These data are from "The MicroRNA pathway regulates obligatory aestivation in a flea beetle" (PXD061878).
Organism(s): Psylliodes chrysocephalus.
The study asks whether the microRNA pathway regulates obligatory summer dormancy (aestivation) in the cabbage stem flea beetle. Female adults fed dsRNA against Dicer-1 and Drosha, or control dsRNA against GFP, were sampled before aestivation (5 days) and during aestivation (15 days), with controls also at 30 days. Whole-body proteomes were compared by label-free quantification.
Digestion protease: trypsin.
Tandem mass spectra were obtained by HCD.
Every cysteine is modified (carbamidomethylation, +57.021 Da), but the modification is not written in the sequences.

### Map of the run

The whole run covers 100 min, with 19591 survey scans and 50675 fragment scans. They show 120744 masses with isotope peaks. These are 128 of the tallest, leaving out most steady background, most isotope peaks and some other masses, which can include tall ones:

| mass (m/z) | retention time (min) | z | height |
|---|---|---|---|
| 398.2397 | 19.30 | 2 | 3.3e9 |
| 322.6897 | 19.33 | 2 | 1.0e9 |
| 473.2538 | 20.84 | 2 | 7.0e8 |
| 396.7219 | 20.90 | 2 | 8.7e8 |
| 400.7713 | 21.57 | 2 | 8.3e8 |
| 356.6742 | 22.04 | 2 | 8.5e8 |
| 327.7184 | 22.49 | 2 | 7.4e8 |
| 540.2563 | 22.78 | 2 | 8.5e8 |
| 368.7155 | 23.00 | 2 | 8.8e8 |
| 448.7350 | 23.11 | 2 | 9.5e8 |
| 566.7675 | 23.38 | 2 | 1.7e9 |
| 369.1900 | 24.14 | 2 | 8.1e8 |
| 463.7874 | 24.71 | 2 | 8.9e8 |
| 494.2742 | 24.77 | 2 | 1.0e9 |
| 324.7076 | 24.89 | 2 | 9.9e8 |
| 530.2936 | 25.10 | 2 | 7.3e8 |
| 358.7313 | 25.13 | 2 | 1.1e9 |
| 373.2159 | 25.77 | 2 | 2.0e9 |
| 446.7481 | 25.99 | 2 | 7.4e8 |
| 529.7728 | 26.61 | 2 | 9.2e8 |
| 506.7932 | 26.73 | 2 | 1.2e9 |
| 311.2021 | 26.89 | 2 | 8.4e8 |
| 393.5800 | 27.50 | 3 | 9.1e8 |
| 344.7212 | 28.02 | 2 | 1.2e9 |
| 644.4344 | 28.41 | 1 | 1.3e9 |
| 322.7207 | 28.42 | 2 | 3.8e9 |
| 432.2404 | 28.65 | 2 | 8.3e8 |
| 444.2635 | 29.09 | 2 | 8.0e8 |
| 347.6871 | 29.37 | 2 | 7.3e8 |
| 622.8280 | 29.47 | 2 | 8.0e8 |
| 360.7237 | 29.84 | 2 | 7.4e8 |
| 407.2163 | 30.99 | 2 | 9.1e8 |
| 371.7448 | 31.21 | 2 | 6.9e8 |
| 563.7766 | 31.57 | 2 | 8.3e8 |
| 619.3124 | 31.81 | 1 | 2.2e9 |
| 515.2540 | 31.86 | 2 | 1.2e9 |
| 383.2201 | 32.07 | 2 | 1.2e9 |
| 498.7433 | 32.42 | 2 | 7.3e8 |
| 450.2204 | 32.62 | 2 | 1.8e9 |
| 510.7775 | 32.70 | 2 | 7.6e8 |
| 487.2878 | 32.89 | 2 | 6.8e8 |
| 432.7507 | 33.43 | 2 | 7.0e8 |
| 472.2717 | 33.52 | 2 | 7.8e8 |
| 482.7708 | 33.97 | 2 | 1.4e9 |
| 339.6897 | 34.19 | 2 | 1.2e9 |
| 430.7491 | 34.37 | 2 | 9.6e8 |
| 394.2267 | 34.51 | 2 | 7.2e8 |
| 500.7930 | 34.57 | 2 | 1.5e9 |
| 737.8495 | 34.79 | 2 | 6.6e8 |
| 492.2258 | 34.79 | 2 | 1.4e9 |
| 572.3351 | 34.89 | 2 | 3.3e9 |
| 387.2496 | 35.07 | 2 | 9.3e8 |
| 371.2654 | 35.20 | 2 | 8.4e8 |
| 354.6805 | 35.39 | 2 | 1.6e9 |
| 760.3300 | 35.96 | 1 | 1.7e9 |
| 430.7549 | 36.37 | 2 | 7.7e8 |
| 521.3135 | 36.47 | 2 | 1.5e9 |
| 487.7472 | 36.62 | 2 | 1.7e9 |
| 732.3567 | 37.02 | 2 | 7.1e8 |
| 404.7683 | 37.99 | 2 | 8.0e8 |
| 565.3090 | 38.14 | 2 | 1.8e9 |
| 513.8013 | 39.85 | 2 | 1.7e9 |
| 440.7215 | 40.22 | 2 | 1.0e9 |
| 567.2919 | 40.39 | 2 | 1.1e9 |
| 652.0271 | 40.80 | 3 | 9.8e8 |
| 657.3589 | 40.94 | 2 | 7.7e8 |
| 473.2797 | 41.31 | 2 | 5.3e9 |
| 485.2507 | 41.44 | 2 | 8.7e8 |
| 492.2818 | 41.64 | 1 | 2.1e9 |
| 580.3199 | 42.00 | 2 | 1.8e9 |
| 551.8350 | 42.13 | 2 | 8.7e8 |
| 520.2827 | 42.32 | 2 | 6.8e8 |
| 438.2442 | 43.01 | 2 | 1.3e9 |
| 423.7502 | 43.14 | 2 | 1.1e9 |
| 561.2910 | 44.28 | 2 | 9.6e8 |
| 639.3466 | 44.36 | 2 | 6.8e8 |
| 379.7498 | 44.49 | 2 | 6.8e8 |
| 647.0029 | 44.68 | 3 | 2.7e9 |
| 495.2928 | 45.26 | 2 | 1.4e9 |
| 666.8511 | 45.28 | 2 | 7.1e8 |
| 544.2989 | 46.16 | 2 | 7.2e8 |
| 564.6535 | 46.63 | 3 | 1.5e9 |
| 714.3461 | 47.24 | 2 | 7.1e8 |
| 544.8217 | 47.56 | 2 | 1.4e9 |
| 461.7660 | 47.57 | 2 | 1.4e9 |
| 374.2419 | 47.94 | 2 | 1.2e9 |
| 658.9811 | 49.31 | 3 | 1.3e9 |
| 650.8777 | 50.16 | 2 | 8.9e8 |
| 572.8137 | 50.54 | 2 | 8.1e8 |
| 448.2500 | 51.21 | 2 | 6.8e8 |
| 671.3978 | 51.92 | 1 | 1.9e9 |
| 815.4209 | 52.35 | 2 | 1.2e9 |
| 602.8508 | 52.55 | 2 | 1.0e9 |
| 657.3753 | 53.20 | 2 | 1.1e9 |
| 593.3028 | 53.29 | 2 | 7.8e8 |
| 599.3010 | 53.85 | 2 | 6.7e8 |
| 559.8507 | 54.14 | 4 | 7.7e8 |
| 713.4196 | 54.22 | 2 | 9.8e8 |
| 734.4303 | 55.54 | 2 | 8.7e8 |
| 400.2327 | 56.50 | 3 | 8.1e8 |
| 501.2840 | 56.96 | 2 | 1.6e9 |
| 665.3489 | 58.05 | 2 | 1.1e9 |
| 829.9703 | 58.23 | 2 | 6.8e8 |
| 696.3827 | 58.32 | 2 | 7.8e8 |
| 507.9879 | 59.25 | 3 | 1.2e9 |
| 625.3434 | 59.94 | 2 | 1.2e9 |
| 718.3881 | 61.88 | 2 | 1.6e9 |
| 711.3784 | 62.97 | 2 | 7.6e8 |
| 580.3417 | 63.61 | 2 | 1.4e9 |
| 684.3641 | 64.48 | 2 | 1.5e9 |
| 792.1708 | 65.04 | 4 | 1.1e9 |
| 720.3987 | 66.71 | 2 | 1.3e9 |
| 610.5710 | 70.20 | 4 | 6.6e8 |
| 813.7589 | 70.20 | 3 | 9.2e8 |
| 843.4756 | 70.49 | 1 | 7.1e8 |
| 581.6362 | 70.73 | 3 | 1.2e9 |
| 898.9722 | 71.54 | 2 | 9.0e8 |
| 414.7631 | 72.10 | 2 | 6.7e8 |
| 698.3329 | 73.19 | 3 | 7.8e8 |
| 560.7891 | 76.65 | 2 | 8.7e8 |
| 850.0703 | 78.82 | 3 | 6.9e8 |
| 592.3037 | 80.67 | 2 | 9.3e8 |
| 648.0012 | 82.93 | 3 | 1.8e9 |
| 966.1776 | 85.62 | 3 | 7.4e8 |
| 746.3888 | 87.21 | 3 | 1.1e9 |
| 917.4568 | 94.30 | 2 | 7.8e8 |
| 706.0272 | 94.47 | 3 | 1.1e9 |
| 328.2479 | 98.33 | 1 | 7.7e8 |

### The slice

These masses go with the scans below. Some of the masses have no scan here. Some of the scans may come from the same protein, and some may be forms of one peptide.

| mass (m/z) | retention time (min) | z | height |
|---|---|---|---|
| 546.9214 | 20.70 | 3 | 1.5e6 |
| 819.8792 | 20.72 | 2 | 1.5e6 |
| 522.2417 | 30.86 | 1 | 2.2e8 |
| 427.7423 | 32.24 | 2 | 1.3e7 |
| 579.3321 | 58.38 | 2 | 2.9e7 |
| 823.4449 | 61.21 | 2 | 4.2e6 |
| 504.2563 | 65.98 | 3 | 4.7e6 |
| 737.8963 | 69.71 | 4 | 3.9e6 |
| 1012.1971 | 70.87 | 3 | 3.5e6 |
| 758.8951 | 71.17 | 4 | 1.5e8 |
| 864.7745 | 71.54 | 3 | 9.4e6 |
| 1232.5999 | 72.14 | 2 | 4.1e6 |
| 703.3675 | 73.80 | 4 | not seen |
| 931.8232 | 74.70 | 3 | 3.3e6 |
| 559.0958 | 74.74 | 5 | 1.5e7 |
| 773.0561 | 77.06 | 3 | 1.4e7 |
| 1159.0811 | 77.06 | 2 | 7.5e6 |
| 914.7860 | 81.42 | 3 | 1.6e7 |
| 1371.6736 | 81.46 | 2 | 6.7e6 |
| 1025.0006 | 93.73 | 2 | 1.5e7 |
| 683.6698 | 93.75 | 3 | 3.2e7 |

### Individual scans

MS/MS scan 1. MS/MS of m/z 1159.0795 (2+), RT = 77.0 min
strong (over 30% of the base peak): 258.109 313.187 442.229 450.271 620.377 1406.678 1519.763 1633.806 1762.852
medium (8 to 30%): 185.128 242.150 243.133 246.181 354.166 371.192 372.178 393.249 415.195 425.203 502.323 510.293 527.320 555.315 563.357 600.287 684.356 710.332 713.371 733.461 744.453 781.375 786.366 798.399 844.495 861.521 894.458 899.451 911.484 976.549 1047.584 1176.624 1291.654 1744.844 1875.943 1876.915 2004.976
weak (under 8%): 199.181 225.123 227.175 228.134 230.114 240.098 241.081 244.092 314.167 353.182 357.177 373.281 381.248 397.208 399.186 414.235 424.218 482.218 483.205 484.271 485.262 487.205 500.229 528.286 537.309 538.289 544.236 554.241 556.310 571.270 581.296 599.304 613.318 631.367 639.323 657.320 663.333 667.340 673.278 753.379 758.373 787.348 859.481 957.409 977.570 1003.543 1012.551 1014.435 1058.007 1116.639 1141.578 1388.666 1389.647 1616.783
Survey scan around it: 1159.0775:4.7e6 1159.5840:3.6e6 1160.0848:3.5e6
Ranked matches:
* ALQELENIDDEADQLGIGFVK (secure)
Annotated peaks:
- 185.13: b2
- 225.12: int(EL-H2O)
- 228.13: int(NI)
- 230.11: int(QE-CO)
- 240.10: int(QE-H2O)
- 242.15: int(LQ)
- 243.13: int(EL)
- 244.09: int(EN)
- 246.18: y2
- 258.11: int(QE)
- 313.19: b3
- 353.18: int(LQE-H2O)
- 354.17: int(ELE-H2O)
- 357.18: int(LEN)
- 371.19: int(LQE)
- 372.18: int(ELE)
- 393.25: y3
- 414.24: a4
- 424.22: b4-H2O
- 425.20: b4-NH3
- 442.23: b4
- 450.27: y4
- 527.32: a5
- 538.29: b5-NH3
- 555.32: b5
- 563.36: y5
- 620.38: y6
- 684.36: b6
- 733.46: y7
- 781.38: b7-NH3
- 798.40: b7
- 844.50: y8-NH3
- 861.52: y8
- 894.46: b8-NH3
- 911.48: b8
- 976.55: y9
- 1047.58: y10
- 1058.01: y19-H2O++
- 1176.62: y11
- 1291.65: y12
- 1388.67: y13-H2O
- 1389.65: y13-NH3
- 1406.68: y13
- 1519.76: y14
- 1616.78: y15-NH3
- 1633.81: y15
- 1744.84: y16-H2O
- 1762.85: y16
- 1875.94: y17
- 2004.98: y18

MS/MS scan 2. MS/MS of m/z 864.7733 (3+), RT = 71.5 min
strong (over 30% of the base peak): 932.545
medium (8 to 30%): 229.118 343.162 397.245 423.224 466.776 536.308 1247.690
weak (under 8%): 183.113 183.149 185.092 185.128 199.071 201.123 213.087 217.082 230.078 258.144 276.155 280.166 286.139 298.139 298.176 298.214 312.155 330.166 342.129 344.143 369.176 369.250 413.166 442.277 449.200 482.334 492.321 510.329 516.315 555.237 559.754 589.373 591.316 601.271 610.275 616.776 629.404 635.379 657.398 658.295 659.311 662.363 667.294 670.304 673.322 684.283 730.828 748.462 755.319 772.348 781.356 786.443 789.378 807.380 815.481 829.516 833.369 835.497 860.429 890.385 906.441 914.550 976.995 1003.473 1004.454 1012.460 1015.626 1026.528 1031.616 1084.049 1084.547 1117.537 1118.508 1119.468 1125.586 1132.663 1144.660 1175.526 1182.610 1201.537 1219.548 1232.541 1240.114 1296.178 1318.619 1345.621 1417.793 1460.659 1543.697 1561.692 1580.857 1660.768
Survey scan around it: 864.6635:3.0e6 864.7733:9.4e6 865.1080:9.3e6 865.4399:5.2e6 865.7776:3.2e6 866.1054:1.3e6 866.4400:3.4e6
Ranked matches:
* IDNPDEAKEYGIDTVPSLVLFEK (secure)
Annotated peaks:
- 185.09: int(PS)
- 199.07: int(DT-H2O)
- 201.12: a2
- 213.09: int(PD)
- 217.08: int(DT)
- 229.12: b2
- 230.08: int(DN)
- 258.14: y2-H2O
- 276.16: y2
- 280.17: int(TVP-H2O)
- 286.14: int(GID)
- 298.18: int(TVP)
- 312.16: int(IDT-H2O)
- 330.17: int(IDT)
- 342.13: int(PDE)
- 343.16: b3
- 397.25: int(VPSL)
- 413.17: int(PDEA)
- 423.22: y3
- 466.78: y8++
- 510.33: int(PSLVL)
- 516.32: y9++
- 536.31: y4
- 555.24: b5
- 616.78: b11++
- 635.38: y5
- 657.40: int(PSLVLF)
- 670.30: int(PDEAKE)
- 673.32: b12++
- 684.28: b6
- 730.83: b13++
- 748.46: y6
- 755.32: b7
- 772.35: b14-H2O++
- 781.36: b14++
- 835.50: y7
- 932.55: y8
- 1012.46: b9
- 1031.62: y9
- 1125.59: y20++
- 1132.66: y10
- 1175.53: b10
- 1182.61: y21++
- 1232.54: b11
- 1240.11: y22++
- 1247.69: y11
- 1345.62: b12
- 1417.79: y13
- 1460.66: b13
- 1543.70: b14-H2O
- 1561.69: b14
- 1580.86: y14
- 1660.77: b15

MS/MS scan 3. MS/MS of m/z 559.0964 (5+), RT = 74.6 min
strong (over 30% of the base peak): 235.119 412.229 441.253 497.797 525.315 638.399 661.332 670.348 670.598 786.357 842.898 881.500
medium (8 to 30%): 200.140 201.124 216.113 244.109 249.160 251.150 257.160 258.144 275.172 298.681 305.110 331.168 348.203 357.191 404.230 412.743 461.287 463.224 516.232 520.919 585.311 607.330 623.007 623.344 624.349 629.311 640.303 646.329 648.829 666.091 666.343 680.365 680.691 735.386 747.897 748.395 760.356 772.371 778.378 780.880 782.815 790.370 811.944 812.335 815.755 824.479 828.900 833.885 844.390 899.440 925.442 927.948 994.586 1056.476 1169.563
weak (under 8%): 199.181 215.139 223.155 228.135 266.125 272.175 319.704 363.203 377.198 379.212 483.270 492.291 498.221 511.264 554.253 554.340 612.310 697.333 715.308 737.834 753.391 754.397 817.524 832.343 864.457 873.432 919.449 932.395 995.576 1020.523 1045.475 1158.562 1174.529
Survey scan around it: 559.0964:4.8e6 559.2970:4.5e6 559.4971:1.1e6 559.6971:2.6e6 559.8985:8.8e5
Ranked matches:
* IPHLYEGDLMKEEELLGWLLHQK (secure)
Annotated peaks:
- 216.11: int(GW-CO)
- 223.16: int(HL-CO)
- 235.12: int(PH)
- 244.11: int(GW)
- 251.15: int(HL)
- 257.16: y2-H2O
- 258.14: y2-NH3
- 266.13: int(HQ)
- 275.17: y2
- 319.70: y5++
- 348.20: b3
- 357.19: int(LGW)
- 377.20: b6++
- 379.21: int(LHQ)
- 404.23: y6-NH3++
- 412.23: y3
- 412.74: y6++
- 441.25: y7++
- 461.29: b4
- 463.22: b8++
- 492.29: int(LLHQ)
- 497.80: y8++
- 511.26: int(PHLY)
- 516.23: int(KEEE)
- 525.32: y4
- 554.34: y9++
- 585.31: y14+++
- 623.01: y15+++
- 623.34: y15+++ M+1
- 624.35: b5
- 638.40: y5
- 680.37: y17+++
- 697.33: int(PHLYEG)
- 735.39: b6-H2O
- 747.90: y12++
- 748.40: y12++ M+1
- 753.39: b6
- 778.38: b13++
- 811.94: y13++
- 824.48: y6
- 833.89: b14-H2O++
- 842.90: b14++
- 881.50: y7
- 899.44: b15++
- 925.44: b8
- 994.59: y8
- 1020.52: b9-H2O
- 1169.56: b10

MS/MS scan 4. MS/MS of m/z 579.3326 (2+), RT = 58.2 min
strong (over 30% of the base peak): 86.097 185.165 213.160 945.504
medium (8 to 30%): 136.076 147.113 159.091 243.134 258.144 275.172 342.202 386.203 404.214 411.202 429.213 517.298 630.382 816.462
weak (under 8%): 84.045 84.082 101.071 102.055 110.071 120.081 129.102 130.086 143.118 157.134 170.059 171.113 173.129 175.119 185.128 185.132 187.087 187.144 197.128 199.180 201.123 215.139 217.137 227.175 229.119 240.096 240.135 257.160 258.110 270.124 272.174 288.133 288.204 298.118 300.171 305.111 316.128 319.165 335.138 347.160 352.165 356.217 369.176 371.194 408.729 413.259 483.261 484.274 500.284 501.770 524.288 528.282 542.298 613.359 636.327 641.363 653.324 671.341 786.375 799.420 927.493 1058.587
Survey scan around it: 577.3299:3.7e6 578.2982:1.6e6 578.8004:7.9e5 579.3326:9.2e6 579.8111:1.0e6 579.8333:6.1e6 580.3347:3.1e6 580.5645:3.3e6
Ranked matches:
* VLEWLIEQK (secure)
Annotated peaks:
- 84.05: immonium E-H2O
- 84.08: immonium K-NH3
- 86.10: immonium L/I
- 101.07: immonium Q
- 102.06: immonium E
- 129.10: y1-H2O
- 130.09: y1-NH3
- 147.11: y1
- 159.09: immonium W
- 185.17: a2
- 199.18: int(LI-CO)
- 213.16: b2
- 215.14: int(LE-CO)
- 227.18: int(LI)
- 240.10: int(EQ-H2O)
- 243.13: int(LE)
- 257.16: y2-H2O
- 258.11: int(EQ)
- 258.14: y2-NH3
- 272.17: int(WL-CO)
- 275.17: y2
- 288.13: int(EW-CO)
- 298.12: int(EW-H2O)
- 300.17: int(WL)
- 316.13: int(EW)
- 342.20: b3
- 356.22: int(LIE)
- 371.19: int(IEQ)
- 386.20: y3-H2O
- 404.21: y3
- 411.20: int(LEW-H2O)
- 429.21: int(LEW)
- 484.27: int(LIEQ)
- 500.28: a4
- 517.30: y4
- 528.28: b4
- 542.30: int(LEWL)
- 613.36: y5-NH3
- 630.38: y5
- 641.36: b5
- 816.46: y6
- 927.49: y7-H2O
- 945.50: y7
- 1058.59: y8

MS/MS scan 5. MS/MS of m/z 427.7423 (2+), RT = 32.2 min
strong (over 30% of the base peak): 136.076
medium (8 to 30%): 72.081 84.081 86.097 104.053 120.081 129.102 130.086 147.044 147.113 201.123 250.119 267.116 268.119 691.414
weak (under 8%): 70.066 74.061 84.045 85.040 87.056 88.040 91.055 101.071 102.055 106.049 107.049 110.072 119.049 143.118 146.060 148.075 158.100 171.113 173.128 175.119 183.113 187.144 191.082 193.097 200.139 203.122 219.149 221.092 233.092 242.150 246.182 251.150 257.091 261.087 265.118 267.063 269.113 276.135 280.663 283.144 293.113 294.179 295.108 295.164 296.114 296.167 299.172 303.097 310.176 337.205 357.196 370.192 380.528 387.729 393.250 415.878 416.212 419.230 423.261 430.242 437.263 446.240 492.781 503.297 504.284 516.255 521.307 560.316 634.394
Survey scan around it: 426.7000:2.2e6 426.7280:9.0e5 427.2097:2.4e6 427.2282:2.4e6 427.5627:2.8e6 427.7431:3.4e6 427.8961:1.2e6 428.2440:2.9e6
Ranked matches:
* YGIQFVK (secure)
Annotated peaks:
- 72.08: immonium V
- 84.05: immonium Q-NH3
- 84.08: immonium K-NH3
- 86.10: immonium L/I
- 101.07: immonium Q
- 120.08: immonium F
- 129.10: y1-H2O
- 130.09: y1-NH3
- 136.08: immonium Y
- 143.12: int(GI-CO)
- 147.11: y1
- 171.11: int(GI)
- 193.10: a2
- 221.09: b2
- 242.15: int(IQ)
- 246.18: y2
- 276.14: int(QF)
- 299.17: int(GIQ)
- 393.25: y3
- 419.23: precursor-NH3++
- 446.24: int(GIQF)
- 503.30: y4-H2O
- 504.28: y4-NH3
- 521.31: y4
- 634.39: y5
- 691.41: y6

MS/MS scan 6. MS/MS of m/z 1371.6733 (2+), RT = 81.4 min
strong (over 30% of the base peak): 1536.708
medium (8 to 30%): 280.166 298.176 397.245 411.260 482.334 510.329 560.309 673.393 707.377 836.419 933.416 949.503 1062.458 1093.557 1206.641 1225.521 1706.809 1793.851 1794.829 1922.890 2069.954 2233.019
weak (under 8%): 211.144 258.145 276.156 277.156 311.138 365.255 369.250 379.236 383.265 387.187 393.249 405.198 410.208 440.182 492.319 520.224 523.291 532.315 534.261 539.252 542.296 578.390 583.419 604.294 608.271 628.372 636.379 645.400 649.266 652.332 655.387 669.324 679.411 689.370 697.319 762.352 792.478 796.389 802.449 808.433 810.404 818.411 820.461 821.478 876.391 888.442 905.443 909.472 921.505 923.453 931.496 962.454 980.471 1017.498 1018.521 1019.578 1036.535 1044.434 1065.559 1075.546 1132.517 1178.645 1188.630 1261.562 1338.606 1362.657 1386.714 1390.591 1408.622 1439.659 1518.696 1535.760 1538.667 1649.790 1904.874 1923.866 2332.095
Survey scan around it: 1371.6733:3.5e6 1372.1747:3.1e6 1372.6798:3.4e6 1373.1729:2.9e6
Ranked matches:
* IPSLVYFESGIPTLYEGNLEDEEK (secure)
Annotated peaks:
- 211.14: b2
- 258.15: y2-H2O
- 276.16: y2
- 277.16: int(LY)
- 280.17: b3-H2O
- 298.18: b3
- 311.14: int(YF)
- 383.27: a4
- 387.19: y3-H2O
- 393.25: b4-H2O
- 397.25: int(PSLV)
- 405.20: y3
- 410.21: int(VYF)
- 411.26: b4
- 440.18: int(YFE)
- 482.33: a5
- 492.32: b5-H2O
- 510.33: b5
- 520.22: y4
- 523.29: int(LVYF)
- 539.25: int(VYFE)
- 560.31: int(PSLVY)
- 604.29: int(PTLYE)
- 645.40: a6
- 649.27: y5
- 655.39: b6-H2O
- 673.39: b6
- 707.38: int(PSLVYF)
- 762.35: y6
- 802.45: b7-H2O
- 820.46: b7
- 876.39: y7
- 921.51: a8
- 931.50: b8-H2O
- 933.42: y8
- 949.50: b8
- 1018.52: b9-H2O
- 1036.54: b9
- 1062.46: y9
- 1065.56: a10
- 1075.55: b10-H2O
- 1093.56: b10
- 1178.65: a11
- 1188.63: b11-H2O
- 1206.64: b11
- 1225.52: y10
- 1338.61: y11
- 1362.66: precursor-H2O++
- 1439.66: y12
- 1518.70: y13-H2O
- 1536.71: y13
- 1649.79: y14
- 1706.81: y15
- 1793.85: y16
- 1904.87: y17-H2O
- 1922.89: y17
- 2069.95: y18
- 2233.02: y19
- 2332.10: y20

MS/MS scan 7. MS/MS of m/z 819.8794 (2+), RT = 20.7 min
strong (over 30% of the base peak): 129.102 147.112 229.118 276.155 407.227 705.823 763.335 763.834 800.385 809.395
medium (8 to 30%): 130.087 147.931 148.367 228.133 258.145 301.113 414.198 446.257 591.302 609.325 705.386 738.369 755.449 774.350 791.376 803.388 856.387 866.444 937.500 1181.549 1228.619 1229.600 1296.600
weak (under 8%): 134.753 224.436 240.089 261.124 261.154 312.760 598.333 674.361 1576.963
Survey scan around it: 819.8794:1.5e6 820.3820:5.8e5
Ranked matches:
* IDNDDEAKEYGIEK (secure)
Annotated peaks:
- 129.10: y1-H2O
- 130.09: y1-NH3
- 147.11: y1
- 229.12: b2
- 258.15: y2-H2O
- 276.16: y2
- 446.26: y4
- 609.33: y5
- 705.82: y12++
- 738.37: y6
- 763.34: y13++
- 763.83: y13++ M+1
- 937.50: y8
- 1296.60: y11

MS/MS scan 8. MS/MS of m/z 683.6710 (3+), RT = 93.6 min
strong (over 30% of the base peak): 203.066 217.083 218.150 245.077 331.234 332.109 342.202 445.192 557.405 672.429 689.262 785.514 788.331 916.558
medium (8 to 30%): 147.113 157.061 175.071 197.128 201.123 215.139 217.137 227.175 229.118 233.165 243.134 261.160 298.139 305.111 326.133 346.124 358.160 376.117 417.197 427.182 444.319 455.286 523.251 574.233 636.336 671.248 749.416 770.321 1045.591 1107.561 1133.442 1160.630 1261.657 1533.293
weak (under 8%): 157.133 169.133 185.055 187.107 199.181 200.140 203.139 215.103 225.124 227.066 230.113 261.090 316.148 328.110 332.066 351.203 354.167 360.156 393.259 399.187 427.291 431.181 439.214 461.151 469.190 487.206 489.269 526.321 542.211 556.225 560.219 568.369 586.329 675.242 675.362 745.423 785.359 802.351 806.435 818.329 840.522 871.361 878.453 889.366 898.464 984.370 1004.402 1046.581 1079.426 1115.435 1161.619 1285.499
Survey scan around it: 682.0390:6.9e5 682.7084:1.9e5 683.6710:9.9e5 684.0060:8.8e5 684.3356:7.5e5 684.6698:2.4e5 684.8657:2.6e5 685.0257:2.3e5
Ranked matches:
* SDEIEDVTDEMLDILIAK (secure)
Annotated peaks:
- 147.11: y1
- 175.07: a2
- 185.06: b2-H2O
- 187.11: int(DV-CO)
- 199.18: int(IL-CO)
- 200.14: y2-H2O
- 201.12: y2-NH3
- 203.07: b2
- 215.10: int(DV)
- 215.14: int(EI-CO)
- 217.08: int(TD)
- 218.15: y2
- 225.12: int(EI-H2O)
- 227.07: int(DE-H2O)
- 227.18: int(IL)
- 229.12: int(LD)
- 243.13: int(EI)
- 245.08: int(DE)
- 261.09: int(EM)
- 298.14: int(DVT-H2O)
- 316.15: int(DVT)
- 331.23: y3
- 332.11: b3
- 342.20: int(LDI)
- 346.12: int(TDE)
- 358.16: int(DEI)
- 360.16: int(MLD)
- 376.12: int(DEM)
- 393.26: y7++
- 417.20: a4
- 427.18: b4-H2O
- 427.29: y4-NH3
- 444.32: y4
- 445.19: b4
- 455.29: int(LDIL)
- 487.21: int(DEIE)
- 556.23: b5-H2O
- 557.41: y5
- 574.23: b5
- 671.25: b6-H2O
- 672.43: y6
- 689.26: b6
- 770.32: b7-H2O
- 785.51: y7
- 788.33: b7
- 871.36: b8-H2O
- 889.37: b8
- 916.56: y8
- 1004.40: b9
- 1045.59: y9
- 1115.44: b10-H2O
- 1133.44: b10
- 1160.63: y10
- 1261.66: y11

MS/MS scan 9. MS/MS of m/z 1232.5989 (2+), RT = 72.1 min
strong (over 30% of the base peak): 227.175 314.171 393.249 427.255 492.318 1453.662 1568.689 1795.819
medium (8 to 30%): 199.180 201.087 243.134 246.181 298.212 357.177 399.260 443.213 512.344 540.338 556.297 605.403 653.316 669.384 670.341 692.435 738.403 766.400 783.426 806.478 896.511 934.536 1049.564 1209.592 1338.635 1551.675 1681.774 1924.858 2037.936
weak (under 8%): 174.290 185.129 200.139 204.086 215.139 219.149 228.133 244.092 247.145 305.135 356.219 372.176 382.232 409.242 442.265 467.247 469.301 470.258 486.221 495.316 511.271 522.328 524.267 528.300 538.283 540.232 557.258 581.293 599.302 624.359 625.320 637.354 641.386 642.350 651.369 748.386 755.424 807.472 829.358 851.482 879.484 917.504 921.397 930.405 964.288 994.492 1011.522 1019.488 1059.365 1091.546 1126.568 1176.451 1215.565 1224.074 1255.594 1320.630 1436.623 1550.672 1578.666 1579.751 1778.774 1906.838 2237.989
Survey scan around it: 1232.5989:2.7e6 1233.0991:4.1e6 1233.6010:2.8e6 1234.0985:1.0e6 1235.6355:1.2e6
Ranked matches:
* ILAELENIDDECDQNSIVFVK (secure)
Annotated peaks:
- 185.13: int(LA)
- 199.18: a2
- 200.14: int(NI-CO)
- 201.09: int(AE)
- 215.14: int(EL-CO)
- 219.15: int(VF-CO)
- 227.18: b2
- 228.13: int(NI)
- 243.13: int(EL)
- 244.09: int(EN)
- 246.18: y2
- 247.15: int(VF)
- 298.21: b3
- 314.17: int(LAE)
- 357.18: int(LEN)
- 372.18: int(ELE)
- 393.25: y3
- 399.26: a4
- 409.24: b4-H2O
- 427.26: b4
- 443.21: int(AELE)
- 470.26: int(LENI)
- 486.22: int(ELEN)
- 492.32: y4
- 512.34: a5
- 522.33: b5-H2O
- 540.34: b5
- 605.40: y5
- 641.39: a6
- 651.37: b6-H2O
- 669.38: b6
- 692.44: y6
- 755.42: a7
- 766.40: b7-NH3
- 783.43: b7
- 806.48: y7
- 879.48: b8-NH3
- 896.51: b8
- 917.50: y8-NH3
- 934.54: y8
- 1049.56: y9
- 1126.57: b10
- 1209.59: y10
- 1255.59: b11
- 1320.63: y11-H2O
- 1338.64: y11
- 1436.62: y12-NH3
- 1453.66: y12
- 1550.67: y13-H2O
- 1551.68: y13-NH3
- 1568.69: y13
- 1681.77: y14
- 1778.77: y15-NH3
- 1795.82: y15
- 1906.84: y16-H2O
- 1924.86: y16
- 2037.94: y17

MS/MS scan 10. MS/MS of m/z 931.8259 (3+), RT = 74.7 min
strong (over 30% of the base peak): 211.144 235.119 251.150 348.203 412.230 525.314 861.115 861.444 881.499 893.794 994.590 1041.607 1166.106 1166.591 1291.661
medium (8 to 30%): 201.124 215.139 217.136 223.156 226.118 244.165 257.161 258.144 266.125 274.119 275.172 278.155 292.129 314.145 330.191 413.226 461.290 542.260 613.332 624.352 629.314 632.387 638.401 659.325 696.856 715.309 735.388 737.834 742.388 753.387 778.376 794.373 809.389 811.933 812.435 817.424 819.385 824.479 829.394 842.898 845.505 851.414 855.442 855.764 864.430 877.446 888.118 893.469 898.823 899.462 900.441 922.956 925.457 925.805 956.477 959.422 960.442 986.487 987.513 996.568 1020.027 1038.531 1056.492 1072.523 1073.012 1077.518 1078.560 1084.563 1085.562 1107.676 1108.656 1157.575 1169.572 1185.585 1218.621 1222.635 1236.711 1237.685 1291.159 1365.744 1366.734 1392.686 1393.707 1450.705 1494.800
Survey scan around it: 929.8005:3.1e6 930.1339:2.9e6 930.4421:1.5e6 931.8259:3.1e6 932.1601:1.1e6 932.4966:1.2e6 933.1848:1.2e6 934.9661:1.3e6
Ranked matches:
* IPHLYEGDLMKEEELLGWLLHQK via the M+2 peak (secure)
Annotated peaks:
- 211.14: b2
- 257.16: y2-H2O
- 258.14: y2-NH3
- 275.17: y2
- 330.19: b3-H2O
- 348.20: b3
- 412.23: y3
- 461.29: b4
- 525.31: y4
- 624.35: b5
- 638.40: y5
- 735.39: b6-H2O
- 753.39: b6
- 778.38: b13++
- 811.93: y13++
- 812.44: y13++ M+1
- 824.48: y6
- 842.90: b14++
- 861.12: y21+++
- 861.44: y21+++ M+1
- 881.50: y7
- 925.46: b8
- 994.59: y8
- 1020.03: y17++
- 1038.53: b9
- 1077.52: b18++
- 1084.56: y18++
- 1107.68: y9
- 1157.58: y19-NH3++
- 1166.11: y19++
- 1169.57: b10
- 1222.64: y20++
- 1236.71: y10
- 1291.16: y21++
- 1291.66: y21++ M+1
- 1365.74: y11
- 1494.80: y12

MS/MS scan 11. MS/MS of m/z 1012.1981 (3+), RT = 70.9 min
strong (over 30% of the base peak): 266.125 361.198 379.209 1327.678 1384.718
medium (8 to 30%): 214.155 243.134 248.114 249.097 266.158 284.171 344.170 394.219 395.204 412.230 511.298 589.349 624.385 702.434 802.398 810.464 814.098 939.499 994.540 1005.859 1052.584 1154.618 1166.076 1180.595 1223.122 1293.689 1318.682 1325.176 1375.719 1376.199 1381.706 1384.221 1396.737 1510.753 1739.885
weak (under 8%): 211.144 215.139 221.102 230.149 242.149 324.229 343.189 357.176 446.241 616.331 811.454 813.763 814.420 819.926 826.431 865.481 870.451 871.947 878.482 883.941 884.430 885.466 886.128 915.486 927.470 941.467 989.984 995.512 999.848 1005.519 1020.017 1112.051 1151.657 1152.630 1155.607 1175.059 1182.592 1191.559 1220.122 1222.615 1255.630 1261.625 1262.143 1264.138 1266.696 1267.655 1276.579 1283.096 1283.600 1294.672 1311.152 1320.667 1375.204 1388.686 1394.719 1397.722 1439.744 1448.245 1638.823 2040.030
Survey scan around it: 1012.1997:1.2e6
Ranked matches:
* HQIPIIYEGELTKEDDVLEWLVQHK via the M+2 peak (secure)
Annotated peaks:
- 211.14: int(IP)
- 214.16: int(QI-CO)
- 215.14: int(LT)
- 230.15: int(TK)
- 242.15: int(QI)
- 243.13: int(EL)
- 248.11: b2-H2O
- 249.10: b2-NH3
- 266.13: b2
- 266.16: y2-H2O
- 284.17: y2
- 324.23: int(IPI)
- 361.20: b3-H2O
- 379.21: b3
- 394.22: y3-H2O
- 395.20: y3-NH3
- 412.23: y3
- 511.30: y4
- 589.35: b5
- 616.33: int(PIIYE)
- 624.39: y5
- 702.43: b6
- 810.46: y6
- 819.93: y13++
- 826.43: b14++
- 865.48: b7
- 870.45: y14++
- 883.94: b15++
- 939.50: y7
- 941.47: b16++
- 994.54: b8
- 1005.52: precursor-H2O+++
- 1005.86: precursor-NH3+++
- 1020.02: y17++
- 1052.58: y8
- 1112.05: b19++
- 1151.66: y9
- 1166.08: y19++
- 1180.60: b10
- 1222.62: y20++
- 1223.12: y20++ M+1
- 1261.63: b21++
- 1266.70: y10
- 1293.69: b11
- 1318.68: y22-H2O++
- 1327.68: y22++
- 1375.20: b23++
- 1375.72: y23-NH3++
- 1381.71: y11
- 1384.22: y23++
- 1384.72: y23++ M+1
- 1394.72: b12
- 1439.74: y24-NH3++
- 1448.25: y24++
- 1510.75: y12
- 1638.82: y13
- 1739.89: y14

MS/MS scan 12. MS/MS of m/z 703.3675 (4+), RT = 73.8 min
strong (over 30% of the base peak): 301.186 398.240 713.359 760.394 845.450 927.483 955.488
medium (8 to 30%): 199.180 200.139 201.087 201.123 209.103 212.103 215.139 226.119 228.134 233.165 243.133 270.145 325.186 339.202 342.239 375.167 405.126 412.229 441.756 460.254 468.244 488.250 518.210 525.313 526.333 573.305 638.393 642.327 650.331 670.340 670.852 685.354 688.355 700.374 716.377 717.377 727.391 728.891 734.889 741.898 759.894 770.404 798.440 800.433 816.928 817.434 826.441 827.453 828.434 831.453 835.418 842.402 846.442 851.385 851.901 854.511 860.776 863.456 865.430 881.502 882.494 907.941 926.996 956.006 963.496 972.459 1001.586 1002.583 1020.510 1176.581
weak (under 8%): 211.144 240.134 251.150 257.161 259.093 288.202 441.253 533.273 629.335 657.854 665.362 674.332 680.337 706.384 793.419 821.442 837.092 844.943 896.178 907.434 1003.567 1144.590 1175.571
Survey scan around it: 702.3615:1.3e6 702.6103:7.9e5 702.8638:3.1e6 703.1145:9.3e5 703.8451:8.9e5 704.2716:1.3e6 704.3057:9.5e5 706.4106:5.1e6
Ranked matches:
* IPHLYEGDLM[Oxidation]KEEELLGWLLHQK via the M+3 peak (favoured)
Annotated peaks:
- 211.14: b2
- 257.16: y2-H2O
- 412.23: y3
- 441.25: y7++
- 441.76: y7++ M+1
- 525.31: y4
- 638.39: y5
- 881.50: y7
- 907.43: b15++
- 907.94: b15++ M+1
- 1020.51: b9-H2O

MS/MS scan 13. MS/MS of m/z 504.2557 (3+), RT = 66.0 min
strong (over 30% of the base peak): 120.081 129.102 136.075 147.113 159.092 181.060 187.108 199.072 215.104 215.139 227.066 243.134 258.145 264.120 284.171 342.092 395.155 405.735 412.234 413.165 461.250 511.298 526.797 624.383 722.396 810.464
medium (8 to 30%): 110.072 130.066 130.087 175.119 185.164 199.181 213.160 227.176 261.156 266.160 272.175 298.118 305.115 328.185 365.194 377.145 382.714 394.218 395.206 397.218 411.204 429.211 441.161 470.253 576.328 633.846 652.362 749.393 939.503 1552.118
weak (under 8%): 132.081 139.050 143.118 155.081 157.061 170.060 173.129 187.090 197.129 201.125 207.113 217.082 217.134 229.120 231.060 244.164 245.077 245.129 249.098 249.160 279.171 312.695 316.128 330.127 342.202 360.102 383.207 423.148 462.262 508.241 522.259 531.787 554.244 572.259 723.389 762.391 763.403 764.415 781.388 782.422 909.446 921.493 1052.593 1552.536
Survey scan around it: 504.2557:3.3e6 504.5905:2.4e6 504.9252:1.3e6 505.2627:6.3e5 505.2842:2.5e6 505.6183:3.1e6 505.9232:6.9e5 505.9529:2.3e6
Ranked matches:
* EDDVLEWLVQHK (secure)
Annotated peaks:
- 110.07: immonium H
- 129.10: y1-H2O
- 130.09: y1-NH3
- 147.11: y1
- 159.09: immonium W
- 185.16: int(VL-CO)
- 187.11: int(DV-CO)
- 213.16: int(VL)
- 215.10: int(DV)
- 215.14: int(LE-CO)
- 217.08: a2
- 227.07: b2-H2O
- 231.06: int(DD)
- 243.13: int(LE)
- 245.08: b2
- 266.16: y2-H2O
- 284.17: y2
- 298.12: int(EW-H2O)
- 312.70: y5++
- 316.13: int(EW)
- 328.19: int(DVL)
- 330.13: int(DDV)
- 342.09: b3-H2O
- 342.20: int(VLE)
- 360.10: b3
- 365.19: int(VQH)
- 394.22: y3-H2O
- 395.21: y3-NH3
- 397.22: y6-NH3++
- 405.74: y6++
- 411.20: int(LEW-H2O)
- 412.23: y3
- 429.21: int(LEW)
- 441.16: b4-H2O
- 461.25: y7-H2O++
- 470.25: y7++
- 511.30: y4
- 526.80: y8++
- 554.24: b5-H2O
- 572.26: b5
- 576.33: y9++
- 624.38: y5
- 633.85: y10++
- 810.46: y6
- 921.49: y7-H2O
- 939.50: y7
- 1052.59: y8

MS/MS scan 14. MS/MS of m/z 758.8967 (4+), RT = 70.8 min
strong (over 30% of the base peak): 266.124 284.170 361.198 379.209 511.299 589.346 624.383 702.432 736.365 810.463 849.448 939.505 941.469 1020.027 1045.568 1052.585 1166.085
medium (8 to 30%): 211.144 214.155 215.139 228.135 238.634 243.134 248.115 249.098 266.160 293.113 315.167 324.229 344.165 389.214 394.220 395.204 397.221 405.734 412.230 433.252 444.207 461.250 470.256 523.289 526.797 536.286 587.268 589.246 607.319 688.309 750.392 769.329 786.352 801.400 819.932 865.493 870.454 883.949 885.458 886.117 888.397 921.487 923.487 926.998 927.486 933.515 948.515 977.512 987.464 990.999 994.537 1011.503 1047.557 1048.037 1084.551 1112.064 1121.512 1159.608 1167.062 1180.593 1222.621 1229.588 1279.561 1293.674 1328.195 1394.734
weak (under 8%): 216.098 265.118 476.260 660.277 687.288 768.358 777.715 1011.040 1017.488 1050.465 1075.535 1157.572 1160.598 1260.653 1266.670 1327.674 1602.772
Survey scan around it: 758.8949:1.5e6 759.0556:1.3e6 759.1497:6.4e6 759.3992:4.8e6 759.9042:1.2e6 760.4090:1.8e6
Against scan 13, the neutral mass is about 1521.81 Da heavier. Shared peaks include that scan's y4, y5, y6, y6++, y7, y7++, y8 and y8++.
Ranked matches:
* HQIPIIYEGELTKEDDVLEWLVQHK (secure)
Annotated peaks:
- 211.14: int(IP)
- 215.14: int(LT)
- 228.14: int(VQ)
- 238.63: b4++
- 243.13: int(EL)
- 248.12: b2-H2O
- 249.10: b2-NH3
- 265.12: int(YE-CO)
- 266.12: b2
- 266.16: y2-H2O
- 284.17: y2
- 293.11: int(YE)
- 324.23: int(IPI)
- 361.20: b3-H2O
- 379.21: b3
- 394.22: y3-H2O
- 395.20: y3-NH3
- 397.22: y6-NH3++
- 405.73: y6++
- 412.23: y3
- 433.25: b7++
- 461.25: y11+++
- 470.26: y7++
- 476.26: b4
- 511.30: y4
- 526.80: y8++
- 589.35: b5
- 624.38: y5
- 702.43: b6
- 777.72: y19+++
- 810.46: y6
- 819.93: y13++
- 865.49: b7
- 870.45: y14++
- 883.95: b15++
- 885.46: y22+++
- 921.49: y7-H2O
- 927.00: y15++
- 939.51: y7
- 941.47: b16++
- 977.51: b8-NH3
- 991.00: b17++
- 994.54: b8
- 1011.50: y17-NH3++
- 1020.03: y17++
- 1047.56: b18++
- 1052.59: y8
- 1075.54: y18-H2O++
- 1084.55: y18++
- 1112.06: b19++
- 1157.57: y19-NH3++
- 1166.09: y19++
- 1180.59: b10
- 1222.62: y20++
- 1266.67: y10
- 1293.67: b11
- 1327.67: y22++
- 1394.73: b12
Likely interfering peptide: SNLEDQVVQTNPVLEAFGNAK [z=3] - b3 315.17, y4 389.21, b4 444.21, y5 536.29, y6 607.32, y7 736.37, y8 849.45, y9 948.52, y10 1045.57, y11 1159.61, y12 1260.65

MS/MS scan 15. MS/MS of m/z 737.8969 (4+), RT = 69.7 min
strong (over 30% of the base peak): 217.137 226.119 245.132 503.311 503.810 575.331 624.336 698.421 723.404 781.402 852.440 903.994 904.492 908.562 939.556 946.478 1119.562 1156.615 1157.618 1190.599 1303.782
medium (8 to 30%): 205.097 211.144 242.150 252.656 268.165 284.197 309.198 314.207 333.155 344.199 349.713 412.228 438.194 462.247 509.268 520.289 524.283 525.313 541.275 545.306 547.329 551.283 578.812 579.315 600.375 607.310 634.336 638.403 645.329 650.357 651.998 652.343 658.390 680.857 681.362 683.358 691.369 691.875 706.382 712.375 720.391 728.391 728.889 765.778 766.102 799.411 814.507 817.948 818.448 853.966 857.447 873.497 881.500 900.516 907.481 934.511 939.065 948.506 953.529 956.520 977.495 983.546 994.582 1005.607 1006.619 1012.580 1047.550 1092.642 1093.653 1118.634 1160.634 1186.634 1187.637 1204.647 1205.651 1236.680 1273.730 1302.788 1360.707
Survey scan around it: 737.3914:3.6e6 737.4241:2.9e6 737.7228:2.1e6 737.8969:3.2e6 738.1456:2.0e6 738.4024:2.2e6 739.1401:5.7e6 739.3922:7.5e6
Ranked matches:
* RIPHLYEGDLMKEEELLGWLLHQK via the M+1 peak (uncertain)
Annotated peaks:
- 252.66: b4++
- 309.20: b5++
- 412.23: y3
- 525.31: y4
- 541.28: b9++
- 638.40: y5
- 652.00: b16+++
- 881.50: y7
- 948.51: b8-H2O
- 977.50: b16++
- 994.58: y8

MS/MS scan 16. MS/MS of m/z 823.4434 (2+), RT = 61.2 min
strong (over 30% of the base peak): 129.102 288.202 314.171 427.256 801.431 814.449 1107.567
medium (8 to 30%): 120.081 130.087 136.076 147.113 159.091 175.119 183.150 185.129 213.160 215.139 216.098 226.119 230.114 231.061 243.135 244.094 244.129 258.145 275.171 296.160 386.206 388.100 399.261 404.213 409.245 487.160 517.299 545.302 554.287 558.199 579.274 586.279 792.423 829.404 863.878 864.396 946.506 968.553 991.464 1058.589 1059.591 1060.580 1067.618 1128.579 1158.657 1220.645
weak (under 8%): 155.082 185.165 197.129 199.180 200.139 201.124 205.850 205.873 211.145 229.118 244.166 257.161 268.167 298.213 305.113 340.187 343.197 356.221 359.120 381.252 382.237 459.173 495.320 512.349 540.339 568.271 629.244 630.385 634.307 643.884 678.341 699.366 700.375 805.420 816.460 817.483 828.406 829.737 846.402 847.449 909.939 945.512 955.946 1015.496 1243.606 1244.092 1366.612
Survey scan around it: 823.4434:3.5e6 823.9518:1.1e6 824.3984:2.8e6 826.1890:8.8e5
Ranked matches:
* NEDKVLEWLIEQK via the M+2 peak (secure)
Annotated peaks:
- 129.10: y1-H2O
- 130.09: y1-NH3
- 147.11: y1
- 159.09: immonium W
- 216.10: a2
- 244.09: b2
- 257.16: y2-H2O
- 258.15: y2-NH3
- 275.17: y2
- 359.12: b3
- 386.21: y3-H2O
- 404.21: y3
- 517.30: y4
- 568.27: b5-H2O
- 586.28: b5
- 630.39: y5
- 699.37: b6
- 700.38: b6 M+1
- 816.46: y6
- 828.41: b7
- 829.40: b7 M+1
- 945.51: y7
- 946.51: y7 M+1
- 1058.59: y8
- 1059.59: y8 M+1

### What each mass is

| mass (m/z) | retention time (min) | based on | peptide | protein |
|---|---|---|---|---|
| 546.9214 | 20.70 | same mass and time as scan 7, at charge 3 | IDNDDEAKEYGIEK | Thioredoxin domain-containing protein (A0A9P0DBS1) |
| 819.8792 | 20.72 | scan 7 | IDNDDEAKEYGIEK | Thioredoxin domain-containing protein (A0A9P0DBS1) |
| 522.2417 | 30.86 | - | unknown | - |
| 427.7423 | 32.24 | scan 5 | YGIQFVK | Thioredoxin domain-containing protein (A0A9P0DBS1) |
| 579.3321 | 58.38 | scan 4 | VLEWLIEQK | a variant or close relative of Thioredoxin domain-containing protein (A0A9P0DBS1) |
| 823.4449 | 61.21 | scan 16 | NEDKVLEWLIEQK via the M+2 peak | a variant or close relative of Thioredoxin domain-containing protein (A0A9P0DBS1) |
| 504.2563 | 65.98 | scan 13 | EDDVLEWLVQHK | Thioredoxin domain-containing protein (A0A9P0DBS1) |
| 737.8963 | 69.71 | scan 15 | RIPHLYEGDLMKEEELLGWLLHQK via the M+1 peak (uncertain) | Thioredoxin domain-containing protein (A0A9P0DBS1), if the peptide is right |
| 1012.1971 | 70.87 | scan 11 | HQIPIIYEGELTKEDDVLEWLVQHK via the M+2 peak | Thioredoxin domain-containing protein (A0A9P0DBS1) |
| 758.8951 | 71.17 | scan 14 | HQIPIIYEGELTKEDDVLEWLVQHK | Thioredoxin domain-containing protein (A0A9P0DBS1) |
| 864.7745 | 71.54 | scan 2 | IDNPDEAKEYGIDTVPSLVLFEK | Thioredoxin domain-containing protein (A0A9P0DBS1) |
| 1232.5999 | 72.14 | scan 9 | ILAELENIDDECDQNSIVFVK | Thioredoxin domain-containing protein (A0A9P0DBS1) |
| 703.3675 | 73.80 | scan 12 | IPHLYEGDLM[Oxidation]KEEELLGWLLHQK via the M+3 peak (uncertain) | Thioredoxin domain-containing protein (A0A9P0DBS1), if the peptide is right |
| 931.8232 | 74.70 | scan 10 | IPHLYEGDLMKEEELLGWLLHQK via the M+2 peak | Thioredoxin domain-containing protein (A0A9P0DBS1) |
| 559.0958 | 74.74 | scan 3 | IPHLYEGDLMKEEELLGWLLHQK | Thioredoxin domain-containing protein (A0A9P0DBS1) |
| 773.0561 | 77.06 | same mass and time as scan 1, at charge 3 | ALQELENIDDEADQLGIGFVK | Thioredoxin domain-containing protein (A0A9P0DBS1) |
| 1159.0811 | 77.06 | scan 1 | ALQELENIDDEADQLGIGFVK | Thioredoxin domain-containing protein (A0A9P0DBS1) |
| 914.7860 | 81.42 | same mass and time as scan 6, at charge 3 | IPSLVYFESGIPTLYEGNLEDEEK | Thioredoxin domain-containing protein (A0A9P0DBS1) |
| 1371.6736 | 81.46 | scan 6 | IPSLVYFESGIPTLYEGNLEDEEK | Thioredoxin domain-containing protein (A0A9P0DBS1) |
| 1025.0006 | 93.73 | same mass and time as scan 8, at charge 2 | SDEIEDVTDEMLDILIAK | Thioredoxin domain-containing protein (A0A9P0DBS1) |
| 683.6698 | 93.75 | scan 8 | SDEIEDVTDEMLDILIAK | Thioredoxin domain-containing protein (A0A9P0DBS1) |

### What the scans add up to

- Scans 1, 2, 3, 4, 5, 6, 7, 8, 9, 10, 11, 13, 14 and 16: 12 peptides of Thioredoxin domain-containing protein (PSYICH_LOCUS13822, A0A9P0DBS1) or of its close relatives. Scans 12 and 15 may belong here too.